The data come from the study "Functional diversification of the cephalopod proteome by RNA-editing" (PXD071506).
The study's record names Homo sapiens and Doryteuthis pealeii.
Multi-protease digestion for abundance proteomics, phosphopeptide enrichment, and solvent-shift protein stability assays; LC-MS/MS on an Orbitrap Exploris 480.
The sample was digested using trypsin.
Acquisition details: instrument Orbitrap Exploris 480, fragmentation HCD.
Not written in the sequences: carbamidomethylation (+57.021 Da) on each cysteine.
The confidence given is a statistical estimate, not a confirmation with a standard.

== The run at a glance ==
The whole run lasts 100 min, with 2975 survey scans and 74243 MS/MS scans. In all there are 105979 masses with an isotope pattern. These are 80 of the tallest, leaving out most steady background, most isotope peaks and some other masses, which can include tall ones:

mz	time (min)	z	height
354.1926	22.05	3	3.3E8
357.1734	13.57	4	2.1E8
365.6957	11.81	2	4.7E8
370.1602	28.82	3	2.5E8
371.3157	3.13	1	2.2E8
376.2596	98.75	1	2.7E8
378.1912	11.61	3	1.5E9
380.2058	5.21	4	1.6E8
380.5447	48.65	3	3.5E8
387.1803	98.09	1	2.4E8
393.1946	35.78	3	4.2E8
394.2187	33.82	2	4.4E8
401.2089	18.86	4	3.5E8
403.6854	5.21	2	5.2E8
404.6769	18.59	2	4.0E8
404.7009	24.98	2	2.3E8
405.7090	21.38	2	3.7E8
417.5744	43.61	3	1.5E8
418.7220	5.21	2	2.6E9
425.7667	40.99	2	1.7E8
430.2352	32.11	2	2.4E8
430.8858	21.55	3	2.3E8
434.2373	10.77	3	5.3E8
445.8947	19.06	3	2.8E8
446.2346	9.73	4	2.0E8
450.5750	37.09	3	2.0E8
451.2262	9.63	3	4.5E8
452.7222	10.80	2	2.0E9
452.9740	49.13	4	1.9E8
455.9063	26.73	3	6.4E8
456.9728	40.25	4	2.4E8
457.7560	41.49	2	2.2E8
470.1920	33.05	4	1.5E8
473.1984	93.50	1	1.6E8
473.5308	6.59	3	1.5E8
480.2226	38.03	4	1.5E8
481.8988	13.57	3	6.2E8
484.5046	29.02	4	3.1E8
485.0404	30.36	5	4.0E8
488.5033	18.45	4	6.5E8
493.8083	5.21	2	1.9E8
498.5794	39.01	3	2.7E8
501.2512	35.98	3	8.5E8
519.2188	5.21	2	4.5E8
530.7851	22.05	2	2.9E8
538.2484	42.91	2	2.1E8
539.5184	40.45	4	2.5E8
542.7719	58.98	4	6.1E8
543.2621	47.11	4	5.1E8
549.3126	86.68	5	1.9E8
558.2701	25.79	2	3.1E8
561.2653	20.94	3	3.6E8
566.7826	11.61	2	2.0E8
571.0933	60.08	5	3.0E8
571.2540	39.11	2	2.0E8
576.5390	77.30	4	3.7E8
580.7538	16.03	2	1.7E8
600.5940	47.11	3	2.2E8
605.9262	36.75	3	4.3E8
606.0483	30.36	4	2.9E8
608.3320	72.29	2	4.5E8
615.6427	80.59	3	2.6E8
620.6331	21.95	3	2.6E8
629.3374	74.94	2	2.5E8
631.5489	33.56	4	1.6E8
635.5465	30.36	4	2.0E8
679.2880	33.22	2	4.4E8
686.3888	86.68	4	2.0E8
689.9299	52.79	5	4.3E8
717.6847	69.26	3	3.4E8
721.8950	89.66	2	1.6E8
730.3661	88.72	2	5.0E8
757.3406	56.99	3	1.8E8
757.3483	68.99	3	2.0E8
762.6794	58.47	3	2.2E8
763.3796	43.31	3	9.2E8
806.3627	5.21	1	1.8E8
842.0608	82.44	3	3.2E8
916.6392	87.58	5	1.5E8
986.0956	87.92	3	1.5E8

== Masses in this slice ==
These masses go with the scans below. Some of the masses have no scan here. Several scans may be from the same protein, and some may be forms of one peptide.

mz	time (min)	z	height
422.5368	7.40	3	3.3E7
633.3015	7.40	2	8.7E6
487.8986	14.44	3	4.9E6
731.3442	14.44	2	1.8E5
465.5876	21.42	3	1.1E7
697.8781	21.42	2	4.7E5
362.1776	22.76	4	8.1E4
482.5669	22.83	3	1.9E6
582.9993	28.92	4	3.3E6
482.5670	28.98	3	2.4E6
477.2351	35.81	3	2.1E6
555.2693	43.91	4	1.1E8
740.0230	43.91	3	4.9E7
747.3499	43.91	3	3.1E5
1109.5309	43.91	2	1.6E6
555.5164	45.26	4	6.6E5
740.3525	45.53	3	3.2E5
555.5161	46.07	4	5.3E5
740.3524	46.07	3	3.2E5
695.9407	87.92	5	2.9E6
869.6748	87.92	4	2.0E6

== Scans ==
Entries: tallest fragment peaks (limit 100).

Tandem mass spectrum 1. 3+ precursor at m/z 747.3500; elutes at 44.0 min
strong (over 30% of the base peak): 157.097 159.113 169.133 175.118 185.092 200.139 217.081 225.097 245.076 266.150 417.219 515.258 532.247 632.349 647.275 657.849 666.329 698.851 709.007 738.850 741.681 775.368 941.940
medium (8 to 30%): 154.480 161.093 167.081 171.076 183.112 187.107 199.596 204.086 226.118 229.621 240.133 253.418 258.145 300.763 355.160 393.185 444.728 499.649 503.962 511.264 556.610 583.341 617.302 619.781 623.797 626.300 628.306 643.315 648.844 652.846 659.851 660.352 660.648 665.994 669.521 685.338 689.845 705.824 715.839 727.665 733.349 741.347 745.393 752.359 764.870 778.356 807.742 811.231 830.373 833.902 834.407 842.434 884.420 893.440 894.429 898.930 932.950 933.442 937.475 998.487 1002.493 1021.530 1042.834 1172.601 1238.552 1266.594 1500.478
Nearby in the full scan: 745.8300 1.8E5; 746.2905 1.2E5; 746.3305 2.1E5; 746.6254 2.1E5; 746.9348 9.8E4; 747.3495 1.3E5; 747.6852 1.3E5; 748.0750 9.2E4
Proposed peptide: DEISEKQATVDNLKDDNQR + a sodium ion in place of a proton (+21.982 Da) (site open)
Probability: 0.90
Source protein: Kinesin heavy chain (P21613, Doryteuthis pealeii)
Fragment ions:
- y1, 175.118
- b2, 245.076
- y16^2, 941.940
- y5, 647.275
- y6, 775.368
- p-NH3^3, 741.681
- a2, 217.081
- y3, 417.219
- y4, 532.247
- y18^3, 709.007
- y14^2 M+1, 834.407
- y16-NH3^2, 933.442
- y17^2, 998.487
- y14^2, 833.902
- p-H2O^3, 741.347
- b9, 1002.493
- y7^2, 444.728
- b7, 830.373
- y17^3, 665.994
- b13^2, 733.349
- y16-H2O^2, 932.950
- b11^2, 619.781
- b11, 1238.552
- y12^2, 705.824

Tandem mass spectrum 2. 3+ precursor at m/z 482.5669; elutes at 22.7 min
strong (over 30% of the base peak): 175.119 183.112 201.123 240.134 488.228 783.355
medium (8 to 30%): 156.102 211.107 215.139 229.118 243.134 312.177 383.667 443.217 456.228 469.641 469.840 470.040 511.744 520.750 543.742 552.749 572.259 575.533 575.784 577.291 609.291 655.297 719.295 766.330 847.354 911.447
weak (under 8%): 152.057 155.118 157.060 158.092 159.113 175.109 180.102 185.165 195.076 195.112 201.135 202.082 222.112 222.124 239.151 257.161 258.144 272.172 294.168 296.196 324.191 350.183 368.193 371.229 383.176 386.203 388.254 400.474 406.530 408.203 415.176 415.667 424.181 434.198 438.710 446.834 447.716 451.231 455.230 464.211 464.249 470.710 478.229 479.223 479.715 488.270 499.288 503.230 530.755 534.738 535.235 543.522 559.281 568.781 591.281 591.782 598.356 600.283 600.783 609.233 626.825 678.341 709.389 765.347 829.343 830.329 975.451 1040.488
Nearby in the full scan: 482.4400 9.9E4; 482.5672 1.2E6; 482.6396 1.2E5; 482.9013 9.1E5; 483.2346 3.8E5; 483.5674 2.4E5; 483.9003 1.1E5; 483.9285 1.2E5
Proposed peptide: EVLEKQM(+15.99)EMHR
Probability: 0.99
Source protein: Kinesin heavy chain (P21613, Doryteuthis pealeii)
Fragment ions:
- a2, 201.123
- y1, 175.119
- y7^2, 488.228
- y6-CH4SO, 783.355
- int EK-H2O, 240.134
- y5-CH4SO, 655.297
- y9^2, 609.291
- y6, 847.354
- y8^2, 552.749
- y3, 443.217
- y2, 312.177
- y7-CH4SO^2, 456.228
- y8-H2O^2, 543.742
- y4, 572.259
- y9-CH4SO^2, 577.291
- y5, 719.295
- int LE-CO, 215.139
- y8-CH4SO^2, 520.750
- b2, 229.118
- b2-H2O, 211.107
- y7-CH4SO, 911.447
- int LE, 243.134
- y9^3, 406.530
- y7-NH3^2, 479.715
- y6-NH3^2, 415.667
- int LEKQ, 499.288
- b3-H2O, 324.191
- y7, 975.451
- int EKQ, 386.203
- y6-H2O^2, 415.176
- y1-NH3, 158.092
- int EK, 258.144
- y6-NH3, 830.329
- y3^2, 222.112
- y7-H2O^2, 479.223
- b6-H2O, 709.389
- int KQ, 257.161
- y6^2, 424.181
- int LEK, 371.229
- y9-NH3^2, 600.783
- y8-CH4SO, 1040.488
- y6-H2O, 829.343
- y9-H2O^2, 600.283
- int EKQ-H2O, 368.193
- y2-H2O, 294.168

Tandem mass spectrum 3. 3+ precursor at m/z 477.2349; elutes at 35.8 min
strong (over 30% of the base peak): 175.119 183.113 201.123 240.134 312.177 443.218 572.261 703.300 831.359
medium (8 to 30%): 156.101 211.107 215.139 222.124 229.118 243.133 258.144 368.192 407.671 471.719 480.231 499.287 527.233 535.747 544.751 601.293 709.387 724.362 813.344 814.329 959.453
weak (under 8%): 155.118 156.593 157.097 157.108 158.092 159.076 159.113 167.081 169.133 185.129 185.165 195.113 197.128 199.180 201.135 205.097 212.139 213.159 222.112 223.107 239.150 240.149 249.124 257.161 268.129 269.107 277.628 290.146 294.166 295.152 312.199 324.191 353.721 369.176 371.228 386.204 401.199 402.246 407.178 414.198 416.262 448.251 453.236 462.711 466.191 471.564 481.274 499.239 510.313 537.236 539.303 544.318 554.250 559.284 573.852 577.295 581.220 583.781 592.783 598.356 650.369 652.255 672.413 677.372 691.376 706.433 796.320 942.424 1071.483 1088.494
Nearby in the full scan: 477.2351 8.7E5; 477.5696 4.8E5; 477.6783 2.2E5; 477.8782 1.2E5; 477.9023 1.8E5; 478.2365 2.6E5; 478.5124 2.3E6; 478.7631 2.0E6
Relative to scan 2, this peptide measures about 16.00 Da lighter. Recurring here: that scan's b2, y1, y2, y3, y3^2 and y4. Moved by the same mass, divided by the ion's charge: scan 2's y5 to 703.300, y6 to 831.359, y7 to 959.453, y7^2 to 480.231, y8^2 to 544.751.
Proposed peptide: EVLEKQMEMHR
Probability: 0.99
Source protein: Kinesin heavy chain (P21613, Doryteuthis pealeii)
Fragment ions:
- a2, 201.123
- y1, 175.119
- y5, 703.300
- y6, 831.359
- int EK-H2O, 240.134
- y3, 443.218
- y4, 572.261
- y2, 312.177
- y7^2, 480.231
- y9^2, 601.293
- int LE-CO, 215.139
- y8-H2O^2, 535.747
- y6-NH3, 814.329
- y8^2, 544.751
- y7, 959.453
- b2, 229.118
- b6-H2O, 709.387
- b2-H2O, 211.107
- int LEKQ, 499.287
- y6-NH3^2, 407.671
- y6-H2O, 813.344
- int EK, 258.144
- y7-NH3^2, 471.719
- int LE, 243.133
- int EKQ-H2O, 368.192
- y4-H2O, 554.250
- b3-H2O, 324.191
- y1-NH3, 158.092
- int KQ, 257.161
- y9^3, 401.199
- y2^2, 156.593
- y6-H2O^2, 407.178
- y9-NH3^2, 592.783
- int EKQ, 386.204
- y4-H2O^2, 277.628
- int VL-CO, 185.165
- int MH, 269.107
- y8, 1088.494
- b4-H2O, 453.236
- y3^2, 222.112
- y2-NH3, 295.152
- y1-H2O, 157.108
- y2-H2O, 294.166
- y7-NH3, 942.424
- int VL, 213.159
- p-NH3^3, 471.564
- int LEK, 371.228

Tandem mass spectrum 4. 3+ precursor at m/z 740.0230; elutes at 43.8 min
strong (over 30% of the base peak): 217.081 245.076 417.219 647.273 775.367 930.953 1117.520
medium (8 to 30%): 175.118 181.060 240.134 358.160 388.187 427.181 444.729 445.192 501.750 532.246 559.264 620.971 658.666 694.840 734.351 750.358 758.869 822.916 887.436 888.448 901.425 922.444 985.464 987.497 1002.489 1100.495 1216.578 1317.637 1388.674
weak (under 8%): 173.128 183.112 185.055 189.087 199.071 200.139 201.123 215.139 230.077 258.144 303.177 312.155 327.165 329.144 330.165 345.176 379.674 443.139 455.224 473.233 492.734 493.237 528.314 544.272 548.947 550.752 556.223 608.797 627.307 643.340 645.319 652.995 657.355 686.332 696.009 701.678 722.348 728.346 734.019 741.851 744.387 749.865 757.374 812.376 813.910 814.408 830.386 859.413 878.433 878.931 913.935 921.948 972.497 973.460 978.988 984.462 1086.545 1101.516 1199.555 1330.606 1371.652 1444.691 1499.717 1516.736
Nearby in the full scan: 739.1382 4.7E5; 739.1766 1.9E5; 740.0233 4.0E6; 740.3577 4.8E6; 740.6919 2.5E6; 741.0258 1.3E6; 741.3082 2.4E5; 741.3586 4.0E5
Against scan 1, the neutral mass is about 21.98 Da lighter. Shared peaks include that scan's b2, b7, y1, y3, y4, y5, y6 and y7^2. Shifted by that mass, divided by the ion's charge: that scan's b13^2 to 722.348, y12^2 to 694.840, y14^2 to 822.916, y16^2 to 930.953, y17^2 to 987.497.
Proposed peptide: DEISEKQATVDNLKDDNQR
Probability: 0.99
Source protein: Kinesin heavy chain (P21613, Doryteuthis pealeii)
Fragment ions:
- b2, 245.076
- y5, 647.273
- y6, 775.367
- a2, 217.081
- y16^2, 930.953
- y3, 417.219
- y9, 1117.520
- y14^2, 822.916
- y4, 532.246
- y13-NH3^2, 750.358
- y13^2, 758.869
- y17^3, 658.666
- y6^2, 388.187
- y7, 888.448
- y12^2, 694.840
- b3, 358.160
- p-NH3^3, 734.351
- y16^3, 620.971
- b8, 901.425
- y11, 1317.637
- y12, 1388.674
- y1, 175.118
- int EK-H2O, 240.134
- y15^2, 887.436
- y9^2, 559.264
- y9-NH3, 1100.495
- y16-NH3^2, 922.444
- y7^2, 444.729
- y17^2, 987.497
- b4, 445.192
- b4-H2O, 427.181
- b7, 830.386
- int IS, 201.123
- p-H2O^3, 734.019
- y13-H2O^2, 749.865
- b12, 1330.606
- b9-H2O, 984.462
- y18^3, 701.678
- int SEKQ, 473.233
- y14-NH3^2, 814.408
- b5-H2O, 556.223
- y16-H2O^2, 921.948
- int SEK, 345.176
- a3, 330.165
- int IS-CO, 173.128
- y15-NH3^2, 878.931
- y6-NH3^2, 379.674
- int DN, 230.077
- y13, 1516.736
- y2, 303.177
- y17-NH3^2, 978.988
- b7-H2O, 812.376
- b13^2, 722.348
- y14-H2O^2, 813.910
- y13-NH3, 1499.717
- int EK, 258.144
- b9-H2O^2, 492.734
- y15-H2O^2, 878.433
- y12-NH3, 1371.652
- y12-NH3^2, 686.332
- int IS-H2O, 183.112
- int SEK-H2O, 327.165
- y9-NH3^2, 550.752
- int VDN, 329.144

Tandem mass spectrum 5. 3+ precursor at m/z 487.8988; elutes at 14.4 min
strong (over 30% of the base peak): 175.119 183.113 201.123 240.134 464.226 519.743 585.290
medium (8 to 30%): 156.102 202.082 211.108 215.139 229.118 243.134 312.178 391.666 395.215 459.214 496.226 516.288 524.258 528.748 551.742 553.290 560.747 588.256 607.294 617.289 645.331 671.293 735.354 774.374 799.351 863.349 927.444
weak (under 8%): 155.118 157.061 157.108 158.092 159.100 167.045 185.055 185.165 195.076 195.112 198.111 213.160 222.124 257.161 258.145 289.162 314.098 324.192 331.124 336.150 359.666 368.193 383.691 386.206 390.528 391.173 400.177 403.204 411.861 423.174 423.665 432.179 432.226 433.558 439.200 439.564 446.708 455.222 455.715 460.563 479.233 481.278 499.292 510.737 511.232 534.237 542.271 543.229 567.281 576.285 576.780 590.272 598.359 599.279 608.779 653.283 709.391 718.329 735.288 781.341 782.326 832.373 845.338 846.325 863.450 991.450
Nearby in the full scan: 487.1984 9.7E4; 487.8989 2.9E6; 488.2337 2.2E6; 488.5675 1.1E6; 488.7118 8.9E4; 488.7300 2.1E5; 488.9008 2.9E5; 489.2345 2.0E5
Against scan 2, this peptide measures about 16.00 Da heavier. Recurring here: that scan's b2, y1 and y2. Shifted by that mass, divided by the ion's charge: that scan's y3 to 459.214, y4 to 588.256, y5 to 735.288, y6 to 863.349, y6^2 to 432.179.
Proposed peptide: EVLEKQM(+15.99)EM(+15.99)HR
Probability: 0.99
Source protein: Kinesin heavy chain (P21613, Doryteuthis pealeii)
Fragment ions:
- a2, 201.123
- y1, 175.119
- y9-CH4SO^2, 585.290
- y7-CH4SO^2, 464.226
- y6-CH4SO, 799.351
- y8-CH4SO^2, 528.748
- y7^2, 496.226
- y5-CH4SO, 671.293
- y8^2, 560.747
- y9^2, 617.289
- y2, 312.178
- y8-H2O^2, 551.742
- y4-CH4SO, 524.258
- y4, 588.256
- b2, 229.118
- b2-H2O, 211.108
- y3-CH4SO, 395.215
- y6, 863.349
- y7-CH4SO, 927.444
- y3, 459.214
- y5, 735.288
- b3-H2O, 324.192
- y6-NH3^2, 423.665
- int EKQ, 386.206
- y9^3, 411.861
- int EKQ-H2O, 368.193
- y9-NH3^2, 608.779
- b6-H2O, 709.391
- y6-CH4SO^2, 400.177
- y7, 991.450
- y6^2, 432.179
- y6-H2O, 845.338
- y6-H2O^2, 423.174
- y1-NH3, 158.092
- y6-NH3, 846.325
- y1-H2O, 157.108

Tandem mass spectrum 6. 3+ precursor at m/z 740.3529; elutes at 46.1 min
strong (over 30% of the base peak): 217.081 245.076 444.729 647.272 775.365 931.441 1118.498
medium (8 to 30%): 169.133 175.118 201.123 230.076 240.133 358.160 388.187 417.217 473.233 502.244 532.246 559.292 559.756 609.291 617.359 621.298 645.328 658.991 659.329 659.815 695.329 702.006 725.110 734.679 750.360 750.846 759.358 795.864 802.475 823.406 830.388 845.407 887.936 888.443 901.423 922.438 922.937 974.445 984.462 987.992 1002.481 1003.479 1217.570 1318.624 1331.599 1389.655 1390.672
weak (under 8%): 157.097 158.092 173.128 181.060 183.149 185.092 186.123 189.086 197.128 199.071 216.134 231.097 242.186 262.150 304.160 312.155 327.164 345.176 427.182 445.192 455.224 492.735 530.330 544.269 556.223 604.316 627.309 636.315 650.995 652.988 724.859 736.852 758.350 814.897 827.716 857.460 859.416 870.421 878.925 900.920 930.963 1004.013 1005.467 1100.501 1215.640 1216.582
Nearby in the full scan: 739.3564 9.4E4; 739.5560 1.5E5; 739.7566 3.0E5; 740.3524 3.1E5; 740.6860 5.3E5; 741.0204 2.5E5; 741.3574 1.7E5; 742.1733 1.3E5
Against scan 4, the neutral mass is about 0.99 Da heavier. Shared peaks include that scan's y1, y3, y4, y5, y6, y6^2, y7 and y7^2. Moved by the same mass, divided by the ion's charge: that scan's b12 to 1331.599, y9 to 1118.498, y9^2 to 559.756, y11 to 1318.624, y12 to 1389.655.
Proposed peptide: DEISEKQATVDN(+0.98)LKDDNQR
Probability: 0.99
Source protein: Kinesin heavy chain (P21613, Doryteuthis pealeii)
Fragment ions:
- b2, 245.076
- y5, 647.272
- a2, 217.081
- y16^2, 931.441
- y7^2, 444.729
- y6, 775.365
- y9, 1118.498
- y7, 888.443
- y1, 175.118
- y3, 417.217
- y4, 532.246
- y8, 1003.479
- y14^2, 823.406
- y16^3, 621.298
- y10, 1217.570
- y17^3 M+1, 659.329
- y12^2, 695.329
- y6^2, 388.187
- y13-NH3^2, 750.846
- y13^2, 759.358
- p-NH3^3, 734.679
- y8^2, 502.244
- b8, 901.423
- b3, 358.160
- b12, 1331.599
- y16-NH3^2, 922.937
- y11, 1318.624
- b9, 1002.481
- y17^2, 987.992
- y10^2, 609.291
- y13-H2O^2, 750.360
- y12, 1389.655
- y16-H2O^2, 922.438
- y11^2, 659.815
- b9-H2O, 984.462
- y9^2, 559.756
- int DN, 230.076
- int IS, 201.123
- y15^2, 887.936
- y17^3, 658.991
- int SEKQ, 473.233
- b7, 830.388
- y18^3, 702.006
- int IS-CO, 173.128
- b4, 445.192
- int LK, 242.186
- y14-NH3^2, 814.897
- b11, 1216.582
- int SEK, 345.176
- int SEK-H2O, 327.164
- y1-NH3, 158.092
- y9-H2O, 1100.501
- y6-NH3, 758.350
- b4-H2O, 427.182
- b5-H2O, 556.223
- b9-H2O^2, 492.735
- y15-H2O^2, 878.925

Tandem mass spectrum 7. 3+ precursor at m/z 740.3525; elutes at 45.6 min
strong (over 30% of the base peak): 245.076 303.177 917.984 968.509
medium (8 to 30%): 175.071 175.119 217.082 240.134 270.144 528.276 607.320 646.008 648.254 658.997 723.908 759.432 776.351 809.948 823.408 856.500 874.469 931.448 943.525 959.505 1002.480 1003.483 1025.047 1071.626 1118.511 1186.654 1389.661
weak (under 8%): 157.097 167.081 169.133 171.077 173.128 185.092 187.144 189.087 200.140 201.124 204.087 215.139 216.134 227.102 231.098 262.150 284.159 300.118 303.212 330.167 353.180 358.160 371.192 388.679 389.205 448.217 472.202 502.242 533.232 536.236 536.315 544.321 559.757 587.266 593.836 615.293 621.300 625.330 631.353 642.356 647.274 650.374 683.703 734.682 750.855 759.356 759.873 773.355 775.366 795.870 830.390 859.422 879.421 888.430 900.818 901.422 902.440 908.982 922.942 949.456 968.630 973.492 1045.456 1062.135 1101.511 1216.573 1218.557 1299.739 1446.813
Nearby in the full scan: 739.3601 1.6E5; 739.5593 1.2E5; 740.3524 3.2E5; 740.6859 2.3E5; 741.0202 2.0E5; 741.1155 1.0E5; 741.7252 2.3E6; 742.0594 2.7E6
Same precursor as scan 6 and at about the same time. A modification may sit on another residue here, which would move the fragments between the two sites. Recurring here: scan 6's y9, y9^2, y12, y13^2, y14^2, y16^2, y16^3 and y17^3.
Proposed peptide: DEISEKQATVDNLKDDN(+0.98)QR
Probability: 0.98
Source protein: Kinesin heavy chain (P21613, Doryteuthis pealeii)
Fragment ions:
- y2, 303.177
- b2, 245.076
- y1, 175.119
- a2, 217.082
- y6, 776.351
- y5, 648.254
- y14^2, 823.408
- y16^2, 931.448
- y17^3, 658.997
- y9, 1118.511
- y8, 1003.483
- b9, 1002.480
- y12, 1389.661
- b3, 358.160
- y13^2, 759.356
- b11, 1216.573
- y6^2, 388.679
- p-NH3^3, 734.682
- y13-NH3^2, 750.855
- b8, 901.422
- y16^3, 621.300
- y8^2, 502.242
- y9^2, 559.757
- y4, 533.232
- y16-NH3^2, 922.942
- b7, 830.390
- a3, 330.167
- y15-NH3^2, 879.421

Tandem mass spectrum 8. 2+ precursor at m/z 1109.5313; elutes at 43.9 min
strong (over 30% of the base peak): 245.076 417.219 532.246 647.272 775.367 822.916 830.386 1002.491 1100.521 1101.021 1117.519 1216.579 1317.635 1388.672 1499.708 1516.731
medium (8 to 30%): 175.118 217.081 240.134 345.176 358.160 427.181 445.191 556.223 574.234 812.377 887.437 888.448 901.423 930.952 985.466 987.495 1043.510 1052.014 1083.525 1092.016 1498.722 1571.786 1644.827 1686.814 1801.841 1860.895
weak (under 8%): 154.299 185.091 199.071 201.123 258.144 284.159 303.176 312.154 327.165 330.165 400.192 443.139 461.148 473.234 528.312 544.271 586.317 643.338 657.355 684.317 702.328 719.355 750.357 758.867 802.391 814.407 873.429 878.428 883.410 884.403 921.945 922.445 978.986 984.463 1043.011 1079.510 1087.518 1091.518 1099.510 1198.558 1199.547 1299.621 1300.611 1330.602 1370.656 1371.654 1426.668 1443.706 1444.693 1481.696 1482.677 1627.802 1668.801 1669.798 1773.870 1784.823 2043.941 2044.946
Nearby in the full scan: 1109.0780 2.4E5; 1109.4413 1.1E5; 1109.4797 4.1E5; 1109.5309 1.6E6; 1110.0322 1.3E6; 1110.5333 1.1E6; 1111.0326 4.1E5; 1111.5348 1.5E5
The same neutral mass as scan 4, in a different charge state and at about the same time. The peaks in common include that scan's y11, y12, y13, y13^2, y14^2, y15^2, y16^2 and y17^2.
Proposed peptide: DEISEKQATVDNLKDDNQR
Probability: 0.99
Source protein: Kinesin heavy chain (P21613, Doryteuthis pealeii)
Fragment ions:
- p-NH3^2, 1101.021
- y12, 1388.672
- y11, 1317.635
- y3, 417.219
- y13, 1516.731
- y9, 1117.519
- y4, 532.246
- b2, 245.076
- p-H2O^2, 1100.521
- b7, 830.386
- y5, 647.272
- y13-NH3, 1499.708
- y14^2, 822.916
- y6, 775.367
- y16^2, 930.952
- b3, 358.160
- b8, 901.423
- y1, 175.118
- b5-H2O, 556.223
- y17^2, 987.495
- y7, 888.448
- y18^2, 1052.014
- y14, 1644.827
- b4-H2O, 427.181
- int EK-H2O, 240.134
- b7-H2O, 812.377
- b16, 1801.841
- b15, 1686.814
- b4, 445.191
- y15^2, 887.437
- int SEK, 345.176
- y13-H2O, 1498.722
- a2, 217.081
- y16, 1860.895
- y18-NH3^2, 1043.510
- b10-H2O, 1083.525
- b5, 574.234
- b14, 1571.786
- a3, 330.165
- y12-NH3, 1371.654
- y2, 303.176
- b6, 702.328
- b11-NH3, 1199.547
- y15, 1773.870
- int EK, 258.144
- y11-NH3, 1300.611
- y13-NH3^2, 750.357
- b15-NH3, 1669.798
- y16-NH3^2, 922.445
- y13^2, 758.867
- y14-NH3^2, 814.407
- b9-H2O, 984.463
- y17-NH3^2, 978.986
- int SEK-H2O, 327.165
- y12-H2O, 1370.656
- y18-H2O^2, 1043.011
- b18 M+1, 2044.946
- b16-NH3, 1784.823
- int SEKQ, 473.234
- b12, 1330.602
- y16-H2O^2, 921.945
- b8-H2O, 883.410
- y3-NH3, 400.192
- y14-NH3, 1627.802
- b11-H2O, 1198.558
- y11-H2O, 1299.621
- int IS, 201.123
- y15-H2O^2, 878.428
- b8-NH3, 884.403
- a8, 873.429
- b18, 2043.941
- b13-NH3, 1426.668
- y9-H2O, 1099.510
- b6-H2O, 684.317
- a7, 802.391
- b15-H2O, 1668.801

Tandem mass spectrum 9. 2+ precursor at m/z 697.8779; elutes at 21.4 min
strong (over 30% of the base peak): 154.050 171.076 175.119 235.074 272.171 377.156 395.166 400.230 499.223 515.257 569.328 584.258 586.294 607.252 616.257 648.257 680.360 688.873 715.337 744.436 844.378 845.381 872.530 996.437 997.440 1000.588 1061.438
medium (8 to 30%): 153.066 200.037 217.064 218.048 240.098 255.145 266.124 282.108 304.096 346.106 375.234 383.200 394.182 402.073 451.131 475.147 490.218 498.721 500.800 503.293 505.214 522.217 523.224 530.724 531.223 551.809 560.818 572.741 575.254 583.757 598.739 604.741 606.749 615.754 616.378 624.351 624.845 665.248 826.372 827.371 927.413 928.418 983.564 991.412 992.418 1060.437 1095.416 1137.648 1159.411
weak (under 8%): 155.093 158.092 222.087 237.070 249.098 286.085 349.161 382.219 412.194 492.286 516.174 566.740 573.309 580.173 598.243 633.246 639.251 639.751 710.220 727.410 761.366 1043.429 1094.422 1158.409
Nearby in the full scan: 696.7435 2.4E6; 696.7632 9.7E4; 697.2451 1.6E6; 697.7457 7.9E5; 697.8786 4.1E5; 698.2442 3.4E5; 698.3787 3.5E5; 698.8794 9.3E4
Proposed peptide: EQHQKQLQSLR
Probability: 0.99
Source protein: Kinesin heavy chain (P21613, Doryteuthis pealeii)
Fragment ions:
- p-H2O^2, 688.873
- y7, 872.530
- y9^2, 569.328
- y8, 1000.588
- y6, 744.436
- y1, 175.119
- b3, 395.166
- b3-H2O, 377.156
- y5, 616.378
- y9, 1137.648
- b2-H2O, 240.098
- y4, 503.293
- y10-NH3^2, 624.845
- b4-H2O, 505.214
- b4, 523.224
- y3, 375.234
- y10-H2O^2, 624.351
- y8-NH3, 983.564
- int QHQ, 394.182
- y9-NH3^2, 560.818
- y8^2, 500.800
- y8-NH3^2, 492.286
- b6-H2O, 761.366
- y6-NH3, 727.410
- y1-NH3, 158.092

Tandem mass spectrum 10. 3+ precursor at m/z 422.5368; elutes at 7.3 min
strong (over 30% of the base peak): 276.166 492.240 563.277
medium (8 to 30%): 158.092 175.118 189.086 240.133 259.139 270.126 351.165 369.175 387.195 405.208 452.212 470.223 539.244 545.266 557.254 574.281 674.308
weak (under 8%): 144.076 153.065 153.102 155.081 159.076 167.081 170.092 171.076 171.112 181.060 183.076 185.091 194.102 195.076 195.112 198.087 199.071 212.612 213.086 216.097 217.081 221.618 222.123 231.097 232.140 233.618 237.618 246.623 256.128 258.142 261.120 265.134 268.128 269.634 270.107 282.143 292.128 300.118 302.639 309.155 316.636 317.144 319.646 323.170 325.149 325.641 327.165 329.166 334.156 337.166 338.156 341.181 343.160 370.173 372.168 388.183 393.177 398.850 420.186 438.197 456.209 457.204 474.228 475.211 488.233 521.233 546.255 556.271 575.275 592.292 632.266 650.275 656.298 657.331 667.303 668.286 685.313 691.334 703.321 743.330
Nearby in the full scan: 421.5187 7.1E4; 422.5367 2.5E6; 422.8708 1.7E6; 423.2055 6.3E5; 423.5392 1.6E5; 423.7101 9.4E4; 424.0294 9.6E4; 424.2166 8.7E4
Proposed peptide: EKETSQASETR
Probability: 0.99
Source protein: Kinesin heavy chain (P21613, Doryteuthis pealeii)
Fragment ions:
- y4, 492.240
- y5, 563.277
- y2, 276.166
- y3, 405.208
- y1, 175.118
- y6-NH3, 674.308
- b2-H2O, 240.133
- b4-H2O, 470.223
- y2-NH3, 259.139
- b3-H2O, 369.175
- b5-H2O, 557.254
- y1-NH3, 158.092
- y5-H2O, 545.266
- y3-H2O, 387.195
- int TS, 189.086
- y4-H2O, 474.228
- y6-H2O^2, 337.166
- int SE, 217.081
- y4^2, 246.623
- y6, 691.334
- int SQ-H2O, 198.087
- y4-H2O^2, 237.618
- int SQ, 216.097
- b6-H2O, 685.313
- b3-H2O^2, 185.091
- int ET-H2O, 213.086
- int SE-H2O, 199.071
- int AS, 159.076
- int TS-H2O, 171.076
- b2, 258.142
- y4-NH3, 475.211
- int ET, 231.097
- b6, 703.321
- b4, 488.233
- y3-H2O^2, 194.102
- y5^2, 282.143
- y3-NH3, 388.183
- int TSQ, 317.144
- b6-H2O^2, 343.160

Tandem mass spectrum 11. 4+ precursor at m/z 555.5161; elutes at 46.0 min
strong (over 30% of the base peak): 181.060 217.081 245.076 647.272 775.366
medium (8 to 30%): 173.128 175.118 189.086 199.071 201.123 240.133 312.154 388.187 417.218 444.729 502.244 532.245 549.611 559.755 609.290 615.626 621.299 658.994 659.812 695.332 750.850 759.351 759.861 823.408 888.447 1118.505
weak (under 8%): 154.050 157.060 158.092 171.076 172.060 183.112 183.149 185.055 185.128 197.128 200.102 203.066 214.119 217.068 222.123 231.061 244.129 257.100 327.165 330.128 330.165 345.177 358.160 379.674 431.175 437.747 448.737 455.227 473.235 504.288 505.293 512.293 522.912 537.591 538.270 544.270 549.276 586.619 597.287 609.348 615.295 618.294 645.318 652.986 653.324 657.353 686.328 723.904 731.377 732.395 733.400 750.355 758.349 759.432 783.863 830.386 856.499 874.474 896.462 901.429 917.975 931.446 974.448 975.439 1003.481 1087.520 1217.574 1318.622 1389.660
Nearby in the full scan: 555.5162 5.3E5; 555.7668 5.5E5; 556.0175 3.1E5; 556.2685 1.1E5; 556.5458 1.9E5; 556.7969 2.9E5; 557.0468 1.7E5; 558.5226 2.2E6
Same neutral mass as scan 7, at another charge and at about the same time. A modification may sit on another residue here, which would move the fragments between the two sites. Shared peaks include that scan's y8^2, y9, y9^2, y12, y14^2, y16^2, y16^3 and y17^3.
Proposed peptide: DEISEKQATVDN(+0.98)LKDDNQR
Probability: 0.99
Source protein: Kinesin heavy chain (P21613, Doryteuthis pealeii)
Fragment ions:
- a2, 217.081
- b2, 245.076
- y5, 647.272
- y6, 775.366
- y7^2, 444.729
- y12^2, 695.332
- y16^3, 621.299
- y9^2, 559.755
- y4, 532.245
- y1, 175.118
- y6^2, 388.187
- y3, 417.218
- y9, 1118.505
- int IS-CO, 173.128
- int IS, 201.123
- y7, 888.447
- y13-NH3^2, 750.850
- y8^2, 502.244
- y11^2, 659.812
- y10^2, 609.290
- y17^3, 658.994
- y14^2, 823.408
- y14^3 M+1, 549.611
- y13-H2O^2, 750.355
- int SEKQ, 473.235
- y14^3, 549.276
- y8, 1003.481
- y10, 1217.574
- y16^2, 931.446
- int VDN(+0.98), 330.128
- b7, 830.386
- y12-H2O^2, 686.328
- int DN(+0.98), 231.061
- y6-NH3^2, 379.674
- y11, 1318.622
- int SEK, 345.177
- y12, 1389.660
- int SEK-H2O, 327.165
- int QA, 200.102
- b3, 358.160
- int DN(+0.98)-CO, 203.066
- int IS-H2O, 183.112
- int TVDN(+0.98), 431.175
- int KD, 244.129
- a3, 330.165
- b8, 901.429
- y1-NH3, 158.092

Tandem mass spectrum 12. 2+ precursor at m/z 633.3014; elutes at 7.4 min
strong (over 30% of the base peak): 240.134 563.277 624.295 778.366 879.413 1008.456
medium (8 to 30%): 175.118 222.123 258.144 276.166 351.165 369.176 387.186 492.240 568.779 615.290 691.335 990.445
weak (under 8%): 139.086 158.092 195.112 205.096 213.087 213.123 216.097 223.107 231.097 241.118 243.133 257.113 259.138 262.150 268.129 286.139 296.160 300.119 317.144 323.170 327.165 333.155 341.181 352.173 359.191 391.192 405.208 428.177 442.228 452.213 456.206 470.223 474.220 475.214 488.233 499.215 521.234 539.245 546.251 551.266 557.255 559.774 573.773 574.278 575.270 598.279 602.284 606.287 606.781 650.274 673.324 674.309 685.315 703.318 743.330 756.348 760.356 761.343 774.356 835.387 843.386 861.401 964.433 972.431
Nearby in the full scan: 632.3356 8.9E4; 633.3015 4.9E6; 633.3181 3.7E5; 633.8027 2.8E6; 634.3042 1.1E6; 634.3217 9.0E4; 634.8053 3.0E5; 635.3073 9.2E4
The same neutral mass as scan 10, at another charge and at about the same time. Recurring here: scan 10's b4, b6, y1, y2, y3, y4, y5 and y6.
Proposed peptide: EKETSQASETR
Probability: 0.99
Source protein: Kinesin heavy chain (P21613, Doryteuthis pealeii)
Fragment ions:
- y9, 1008.456
- y8, 879.413
- b2-H2O, 240.134
- y7, 778.366
- y5, 563.277
- p-H2O^2, 624.295
- y2, 276.166
- y6, 691.335
- b3, 387.186
- y4, 492.240
- b3-H2O, 369.176
- y10^2, 568.779
- y1, 175.118
- b2, 258.144
- b4-H2O, 470.223
- y6-NH3, 674.309
- y3, 405.208
- y7-H2O, 760.356
- b2-NH3, 241.118
- b4, 488.233
- y7-NH3, 761.343
- b9-H2O, 972.431
- b5-H2O, 557.255
- y6-H2O, 673.324
- y2-NH3, 259.138
- y1-NH3, 158.092
- y10-H2O^2, 559.774
- int ET-H2O, 213.087
- a3, 359.191
- b6-H2O, 685.315
- y4-NH3, 475.214
- b8-H2O, 843.386
- int SQ, 216.097
- int ET, 231.097
- b7-H2O, 756.348
- int TSQ, 317.144
- b7, 774.356
- b6, 703.318
- b5, 575.270

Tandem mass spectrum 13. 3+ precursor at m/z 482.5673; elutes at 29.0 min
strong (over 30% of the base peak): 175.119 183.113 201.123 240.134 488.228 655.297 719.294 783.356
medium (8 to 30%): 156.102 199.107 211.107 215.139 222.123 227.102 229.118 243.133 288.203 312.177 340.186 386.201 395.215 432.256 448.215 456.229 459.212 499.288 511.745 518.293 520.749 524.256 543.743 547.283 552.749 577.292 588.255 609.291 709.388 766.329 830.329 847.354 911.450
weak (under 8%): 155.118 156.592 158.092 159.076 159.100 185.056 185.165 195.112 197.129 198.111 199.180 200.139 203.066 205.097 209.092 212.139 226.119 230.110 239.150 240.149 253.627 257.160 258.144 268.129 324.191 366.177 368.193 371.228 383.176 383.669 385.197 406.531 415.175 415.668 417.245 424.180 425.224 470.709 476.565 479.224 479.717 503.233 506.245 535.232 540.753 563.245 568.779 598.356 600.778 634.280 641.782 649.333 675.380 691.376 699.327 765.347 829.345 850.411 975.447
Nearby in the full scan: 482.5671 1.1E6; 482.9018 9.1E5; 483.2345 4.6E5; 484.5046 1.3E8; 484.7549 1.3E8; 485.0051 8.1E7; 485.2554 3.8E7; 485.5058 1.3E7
Same precursor as scan 2, but 6 min later. A modification may sit on another residue here, which would move the fragments between the two sites. Shared peaks include scan 2's y5, y6, y6^2, y7, y7^2, y8^2, y9^2 and y9^3.
Proposed peptide: EVLEKQMEM(+15.99)HR
Probability: 0.99
Source protein: Kinesin heavy chain (P21613, Doryteuthis pealeii)
Fragment ions:
- a2, 201.123
- y1, 175.119
- y6-CH4SO, 783.356
- y5, 719.294
- y7^2, 488.228
- y5-CH4SO, 655.297
- y6, 847.354
- y9^2, 609.291
- y4-CH4SO, 524.256
- y3-CH4SO, 395.215
- y8^2, 552.749
- y2, 312.177
- y4, 588.255
- y8-H2O^2, 543.743
- y7-CH4SO^2, 456.229
- y3, 459.212
- y9-CH4SO^2, 577.292
- b2-H2O, 211.107
- y8-CH4SO^2, 520.749
- b2, 229.118
- y7-CH4SO, 911.450
- y6-NH3, 830.329
- int LEKQ, 499.288
- b6-H2O, 709.388
- int EKQ, 386.201
- y7, 975.447
- y7-NH3^2, 479.717
- b3-H2O, 324.191
- int EKQ-H2O, 368.193
- y6-NH3^2, 415.668
- y1-NH3, 158.092
- y9^3, 406.531
- y7-H2O^2, 479.224
- y3-CH4SO^2, 198.111
- y6-H2O, 829.345
- y9-NH3^2, 600.778
- y6-H2O^2, 415.175
- p-H2O^3, 476.565
- y3^2, 230.110
- y2^2, 156.592
- int LEK, 371.228
- y6^2, 424.180

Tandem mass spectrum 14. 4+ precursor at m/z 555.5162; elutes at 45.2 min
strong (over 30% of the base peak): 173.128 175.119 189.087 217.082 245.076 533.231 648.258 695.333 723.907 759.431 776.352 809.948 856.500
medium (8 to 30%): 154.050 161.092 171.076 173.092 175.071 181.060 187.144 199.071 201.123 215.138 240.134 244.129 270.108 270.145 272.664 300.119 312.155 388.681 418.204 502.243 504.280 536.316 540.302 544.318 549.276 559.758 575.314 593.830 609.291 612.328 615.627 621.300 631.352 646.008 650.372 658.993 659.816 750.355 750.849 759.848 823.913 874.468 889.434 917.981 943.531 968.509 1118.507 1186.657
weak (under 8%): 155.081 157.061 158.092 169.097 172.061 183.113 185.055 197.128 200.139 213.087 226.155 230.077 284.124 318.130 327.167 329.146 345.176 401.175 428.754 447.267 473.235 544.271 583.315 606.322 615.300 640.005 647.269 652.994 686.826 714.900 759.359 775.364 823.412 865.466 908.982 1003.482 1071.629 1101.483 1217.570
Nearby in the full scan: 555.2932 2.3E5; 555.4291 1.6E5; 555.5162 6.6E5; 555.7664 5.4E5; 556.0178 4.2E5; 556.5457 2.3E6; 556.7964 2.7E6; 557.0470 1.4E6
Same neutral mass as scan 7, at another charge and at about the same time. A modification may sit on another residue here, which would move the fragments between the two sites. Recurring here: that scan's y8, y8^2, y9, y9^2, y13^2, y14^2, y16^3 and y17^3.
Proposed peptide: DEISEKQATVDNLKDDNQ(+0.98)R
Probability: 0.80
Competing matches: DEISEKQATVDNLKDDN(+0.98)QR, probability 0.20
These differ only in where the modification sits.
Source protein: Kinesin heavy chain (P21613, Doryteuthis pealeii)
Fragment ions under the best match:
- a2, 217.082
- b2, 245.076
- y5, 648.258
- y6, 776.352
- y1, 175.119
- y4, 533.231
- y12^2, 695.333
- y3, 418.204
- y16^3, 621.300
- y9^2, 559.758
- y13-NH3^2, 750.849
- y14^3, 549.276
- y11^2, 659.816
- y8^2, 502.243
- y9, 1118.507
- y10^2, 609.291
- y17^3, 658.993
- y7, 889.434
- y13-H2O^2, 750.355
- y14^2 M+1, 823.913
- y6^2, 388.681
- y14^2, 823.412
- y13^2, 759.359
- int SEK, 345.176
- y8, 1003.482
- y3-NH3, 401.175
- int SEKQ, 473.235
- int VDN, 329.146
- int SEK-H2O, 327.167
- y12-NH3^2, 686.826
- y10, 1217.570
- y1-NH3, 158.092
- y9-NH3, 1101.483

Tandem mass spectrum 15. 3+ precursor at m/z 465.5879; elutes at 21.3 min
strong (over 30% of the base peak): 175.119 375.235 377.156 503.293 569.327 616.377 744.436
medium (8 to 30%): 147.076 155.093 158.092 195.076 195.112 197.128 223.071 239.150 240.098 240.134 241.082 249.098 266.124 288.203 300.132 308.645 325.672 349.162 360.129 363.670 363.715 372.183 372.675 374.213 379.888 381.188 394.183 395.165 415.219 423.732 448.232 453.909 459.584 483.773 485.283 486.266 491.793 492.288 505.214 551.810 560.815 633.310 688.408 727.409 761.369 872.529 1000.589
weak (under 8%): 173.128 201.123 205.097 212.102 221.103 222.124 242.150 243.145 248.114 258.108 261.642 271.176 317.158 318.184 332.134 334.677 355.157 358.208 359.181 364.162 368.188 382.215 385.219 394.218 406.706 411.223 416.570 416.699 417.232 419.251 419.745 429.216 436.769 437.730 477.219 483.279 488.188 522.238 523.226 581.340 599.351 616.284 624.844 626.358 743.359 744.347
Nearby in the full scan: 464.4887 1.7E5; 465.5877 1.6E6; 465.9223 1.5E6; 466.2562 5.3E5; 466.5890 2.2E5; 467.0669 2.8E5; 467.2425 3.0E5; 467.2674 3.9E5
The same neutral mass as scan 9, at another charge and at about the same time. Shared peaks include scan 9's y1, y3, y4, y5, y6, y7, y8 and y9^2.
Proposed peptide: EQHQKQLQSLR
Probability: 0.99
Source protein: Kinesin heavy chain (P21613, Doryteuthis pealeii)
Fragment ions:
- y4, 503.293
- y5, 616.377
- y3, 375.235
- y1, 175.119
- y6, 744.436
- y9^2, 569.327
- b3-H2O, 377.156
- y4-NH3, 486.266
- y6-NH3, 727.409
- int QH, 266.124
- y7, 872.529
- y9^3, 379.888
- b6-H2O^2, 381.188
- b4-H2O, 505.214
- p-H2O^3, 459.584
- y8-H2O^2, 491.793
- b2-H2O, 240.098
- y8-NH3^2, 492.288
- b5-H2O, 633.310
- y8, 1000.589
- int QHQ, 394.183
- b3, 395.165
- y1-NH3, 158.092
- y4-H2O, 485.283
- y2, 288.203
- b6-H2O, 761.369
- b2-NH3, 241.082
- y9-NH3^2, 560.815
- y6-H2O^2, 363.715
- y7^2, 436.769
- b5-H2O^2, 317.158
- y4-H2O^2, 243.145
- b7-H2O^2, 437.730
- b4, 523.226
- y2-NH3, 271.176
- y3-NH3, 358.208
- int QKQ, 385.219
- int SL-CO, 173.128
- y10-NH3^2, 624.844
- int SL, 201.123
- b2, 258.108
- int HQK, 394.218
- int QL, 242.150
- y5-NH3, 599.351

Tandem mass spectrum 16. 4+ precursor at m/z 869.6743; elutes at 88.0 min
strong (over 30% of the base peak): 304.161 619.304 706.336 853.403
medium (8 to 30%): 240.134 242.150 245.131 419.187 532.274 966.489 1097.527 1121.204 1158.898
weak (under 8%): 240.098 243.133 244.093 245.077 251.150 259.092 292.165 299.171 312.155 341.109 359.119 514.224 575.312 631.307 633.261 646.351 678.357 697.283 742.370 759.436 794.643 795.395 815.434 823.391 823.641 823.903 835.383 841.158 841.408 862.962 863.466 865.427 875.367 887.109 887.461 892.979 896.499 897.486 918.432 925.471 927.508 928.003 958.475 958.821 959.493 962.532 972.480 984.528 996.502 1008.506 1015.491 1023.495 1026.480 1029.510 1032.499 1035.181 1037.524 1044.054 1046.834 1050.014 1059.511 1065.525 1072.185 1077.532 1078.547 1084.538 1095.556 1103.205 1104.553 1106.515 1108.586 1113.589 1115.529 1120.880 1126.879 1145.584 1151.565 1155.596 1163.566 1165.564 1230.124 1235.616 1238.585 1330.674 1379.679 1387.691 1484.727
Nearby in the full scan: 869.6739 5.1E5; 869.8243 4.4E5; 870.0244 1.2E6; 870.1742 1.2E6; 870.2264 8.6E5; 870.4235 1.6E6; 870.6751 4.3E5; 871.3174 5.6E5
Proposed peptide: MLEDNVDSLNEEYAKLKAQEQMHLAALSER
Probability: 0.99
Source protein: Kinesin heavy chain (P21613, Doryteuthis pealeii)
Fragment ions:
- y2, 304.161
- b2, 245.131
- y24^3, 925.471
- y19^2, 1108.586
- y23^3, 887.109
- y8, 896.499
- y13^2, 742.370
- y6, 646.351
- y21^2, 1230.124
- b18^2, 1032.499
- y7, 759.436
- y15^2 M+1, 863.466
- b18-H2O^2, 1023.495
- int EDN, 359.119
- y5, 575.312
- p-NH3^4, 865.427
- y15^2, 862.962
- int EDN-H2O, 341.109
- y26^3, 996.502
- y18^2, 1044.054
- y24^2, 1387.691
- y25^3, 958.475
- y10, 1155.596
- y17^2, 962.532

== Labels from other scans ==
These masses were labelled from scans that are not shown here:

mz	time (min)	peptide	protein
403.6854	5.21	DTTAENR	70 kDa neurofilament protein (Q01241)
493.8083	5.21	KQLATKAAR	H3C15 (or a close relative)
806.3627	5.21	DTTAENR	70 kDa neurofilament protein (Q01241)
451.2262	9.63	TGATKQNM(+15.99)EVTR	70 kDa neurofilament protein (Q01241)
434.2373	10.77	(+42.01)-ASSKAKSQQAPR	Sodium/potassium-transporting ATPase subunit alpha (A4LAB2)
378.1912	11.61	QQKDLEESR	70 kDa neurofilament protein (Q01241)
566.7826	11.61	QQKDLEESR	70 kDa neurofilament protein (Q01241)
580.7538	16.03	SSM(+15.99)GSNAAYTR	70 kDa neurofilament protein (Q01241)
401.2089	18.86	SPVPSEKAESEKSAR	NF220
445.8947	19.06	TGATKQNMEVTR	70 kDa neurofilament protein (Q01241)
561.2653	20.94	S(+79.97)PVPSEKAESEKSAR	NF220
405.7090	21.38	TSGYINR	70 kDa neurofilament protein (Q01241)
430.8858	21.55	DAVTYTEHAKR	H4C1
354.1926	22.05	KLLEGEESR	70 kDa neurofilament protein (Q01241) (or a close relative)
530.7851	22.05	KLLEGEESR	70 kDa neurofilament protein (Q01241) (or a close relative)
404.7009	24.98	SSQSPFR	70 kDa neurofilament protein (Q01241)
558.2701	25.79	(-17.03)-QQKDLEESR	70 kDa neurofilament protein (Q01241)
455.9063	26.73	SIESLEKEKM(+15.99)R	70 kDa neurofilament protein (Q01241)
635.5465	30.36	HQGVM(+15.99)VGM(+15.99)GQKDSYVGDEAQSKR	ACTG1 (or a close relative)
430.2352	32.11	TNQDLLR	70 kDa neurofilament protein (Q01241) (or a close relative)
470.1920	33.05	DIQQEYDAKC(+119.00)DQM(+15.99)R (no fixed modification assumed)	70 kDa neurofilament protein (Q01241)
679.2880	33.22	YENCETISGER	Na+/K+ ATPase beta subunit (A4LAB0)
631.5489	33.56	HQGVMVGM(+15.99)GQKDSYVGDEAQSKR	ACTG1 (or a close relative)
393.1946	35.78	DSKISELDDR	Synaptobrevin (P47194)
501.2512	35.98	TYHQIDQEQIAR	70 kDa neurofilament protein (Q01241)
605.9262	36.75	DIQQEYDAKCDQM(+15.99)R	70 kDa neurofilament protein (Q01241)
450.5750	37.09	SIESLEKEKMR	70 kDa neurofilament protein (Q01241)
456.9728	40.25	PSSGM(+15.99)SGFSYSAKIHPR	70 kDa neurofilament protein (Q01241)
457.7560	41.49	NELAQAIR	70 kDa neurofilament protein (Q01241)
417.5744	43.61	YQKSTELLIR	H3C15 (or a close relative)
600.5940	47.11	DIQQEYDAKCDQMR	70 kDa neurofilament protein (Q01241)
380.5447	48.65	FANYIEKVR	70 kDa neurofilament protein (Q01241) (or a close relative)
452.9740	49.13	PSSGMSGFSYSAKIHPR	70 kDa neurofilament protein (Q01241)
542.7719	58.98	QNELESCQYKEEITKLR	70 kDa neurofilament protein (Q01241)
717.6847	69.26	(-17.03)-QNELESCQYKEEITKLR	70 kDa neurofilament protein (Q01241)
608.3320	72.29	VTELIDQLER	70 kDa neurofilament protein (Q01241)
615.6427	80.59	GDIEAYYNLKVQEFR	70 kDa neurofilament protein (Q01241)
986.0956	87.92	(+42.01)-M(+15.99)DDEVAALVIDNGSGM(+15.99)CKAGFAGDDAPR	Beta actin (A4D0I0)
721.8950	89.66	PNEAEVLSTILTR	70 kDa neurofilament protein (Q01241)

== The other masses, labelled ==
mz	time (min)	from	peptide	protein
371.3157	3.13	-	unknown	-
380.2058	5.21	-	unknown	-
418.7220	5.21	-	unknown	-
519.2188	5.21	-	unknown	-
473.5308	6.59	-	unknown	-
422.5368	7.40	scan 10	EKETSQASETR	Kinesin heavy chain (P21613)
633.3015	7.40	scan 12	EKETSQASETR	Kinesin heavy chain (P21613)
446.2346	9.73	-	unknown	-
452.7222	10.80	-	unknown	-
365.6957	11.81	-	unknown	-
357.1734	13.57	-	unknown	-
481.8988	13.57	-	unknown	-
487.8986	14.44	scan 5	EVLEKQM(+15.99)EM(+15.99)HR	Kinesin heavy chain (P21613)
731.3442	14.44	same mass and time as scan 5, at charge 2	EVLEKQM(+15.99)EM(+15.99)HR	Kinesin heavy chain (P21613)
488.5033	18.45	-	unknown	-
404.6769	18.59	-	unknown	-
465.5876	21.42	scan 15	EQHQKQLQSLR	Kinesin heavy chain (P21613)
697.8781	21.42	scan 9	EQHQKQLQSLR	Kinesin heavy chain (P21613)
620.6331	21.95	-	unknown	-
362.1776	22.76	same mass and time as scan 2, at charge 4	EVLEKQM(+15.99)EMHR	Kinesin heavy chain (P21613)
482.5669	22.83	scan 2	EVLEKQM(+15.99)EMHR	Kinesin heavy chain (P21613)
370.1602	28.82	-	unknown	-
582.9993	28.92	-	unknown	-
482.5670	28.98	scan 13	EVLEKQMEM(+15.99)HR	Kinesin heavy chain (P21613)
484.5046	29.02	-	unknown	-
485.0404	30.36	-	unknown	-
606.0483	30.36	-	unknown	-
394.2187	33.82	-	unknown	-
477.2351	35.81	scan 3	EVLEKQMEMHR	Kinesin heavy chain (P21613)
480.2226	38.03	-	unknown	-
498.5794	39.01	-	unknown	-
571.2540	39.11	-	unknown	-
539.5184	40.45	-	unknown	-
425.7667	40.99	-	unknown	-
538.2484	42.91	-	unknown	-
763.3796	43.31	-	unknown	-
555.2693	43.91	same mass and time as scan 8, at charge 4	DEISEKQATVDNLKDDNQR	Kinesin heavy chain (P21613)
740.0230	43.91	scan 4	DEISEKQATVDNLKDDNQR	Kinesin heavy chain (P21613)
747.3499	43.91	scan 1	DEISEKQATVDNLKDDNQR with a sodium ion in place of a proton (+21.982 Da); the site is not settled	Kinesin heavy chain (P21613)
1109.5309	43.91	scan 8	DEISEKQATVDNLKDDNQR	Kinesin heavy chain (P21613)
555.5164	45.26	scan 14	DEISEKQATVDNLKDDNQ(+0.98)R (site uncertain)	Kinesin heavy chain (P21613)
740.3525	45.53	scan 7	DEISEKQATVDNLKDDN(+0.98)QR	Kinesin heavy chain (P21613)
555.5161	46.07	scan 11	DEISEKQATVDN(+0.98)LKDDNQR	Kinesin heavy chain (P21613)
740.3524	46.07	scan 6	DEISEKQATVDN(+0.98)LKDDNQR	Kinesin heavy chain (P21613)
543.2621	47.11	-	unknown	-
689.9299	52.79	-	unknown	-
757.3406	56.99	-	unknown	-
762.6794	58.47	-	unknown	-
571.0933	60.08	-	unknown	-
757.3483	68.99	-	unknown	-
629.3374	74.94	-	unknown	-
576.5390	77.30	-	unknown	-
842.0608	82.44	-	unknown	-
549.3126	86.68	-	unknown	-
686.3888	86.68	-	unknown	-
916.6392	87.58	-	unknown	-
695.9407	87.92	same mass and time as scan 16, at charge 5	MLEDNVDSLNEEYAKLKAQEQMHLAALSER	Kinesin heavy chain (P21613)
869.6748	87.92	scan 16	MLEDNVDSLNEEYAKLKAQEQMHLAALSER	Kinesin heavy chain (P21613)
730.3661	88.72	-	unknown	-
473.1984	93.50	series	likely a PEG-type polymer or detergent, one of a series 44.026 Da apart in neutral mass	-
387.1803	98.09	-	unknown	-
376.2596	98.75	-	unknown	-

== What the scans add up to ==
- Scans 1, 2, 3, 4, 5, 6, 7, 8, 9, 10, 11, 12, 13, 14, 15 and 16: 5 peptides of Kinesin heavy chain (P21613, Doryteuthis pealeii). These scans cover residues 656-737 of its 967 residues.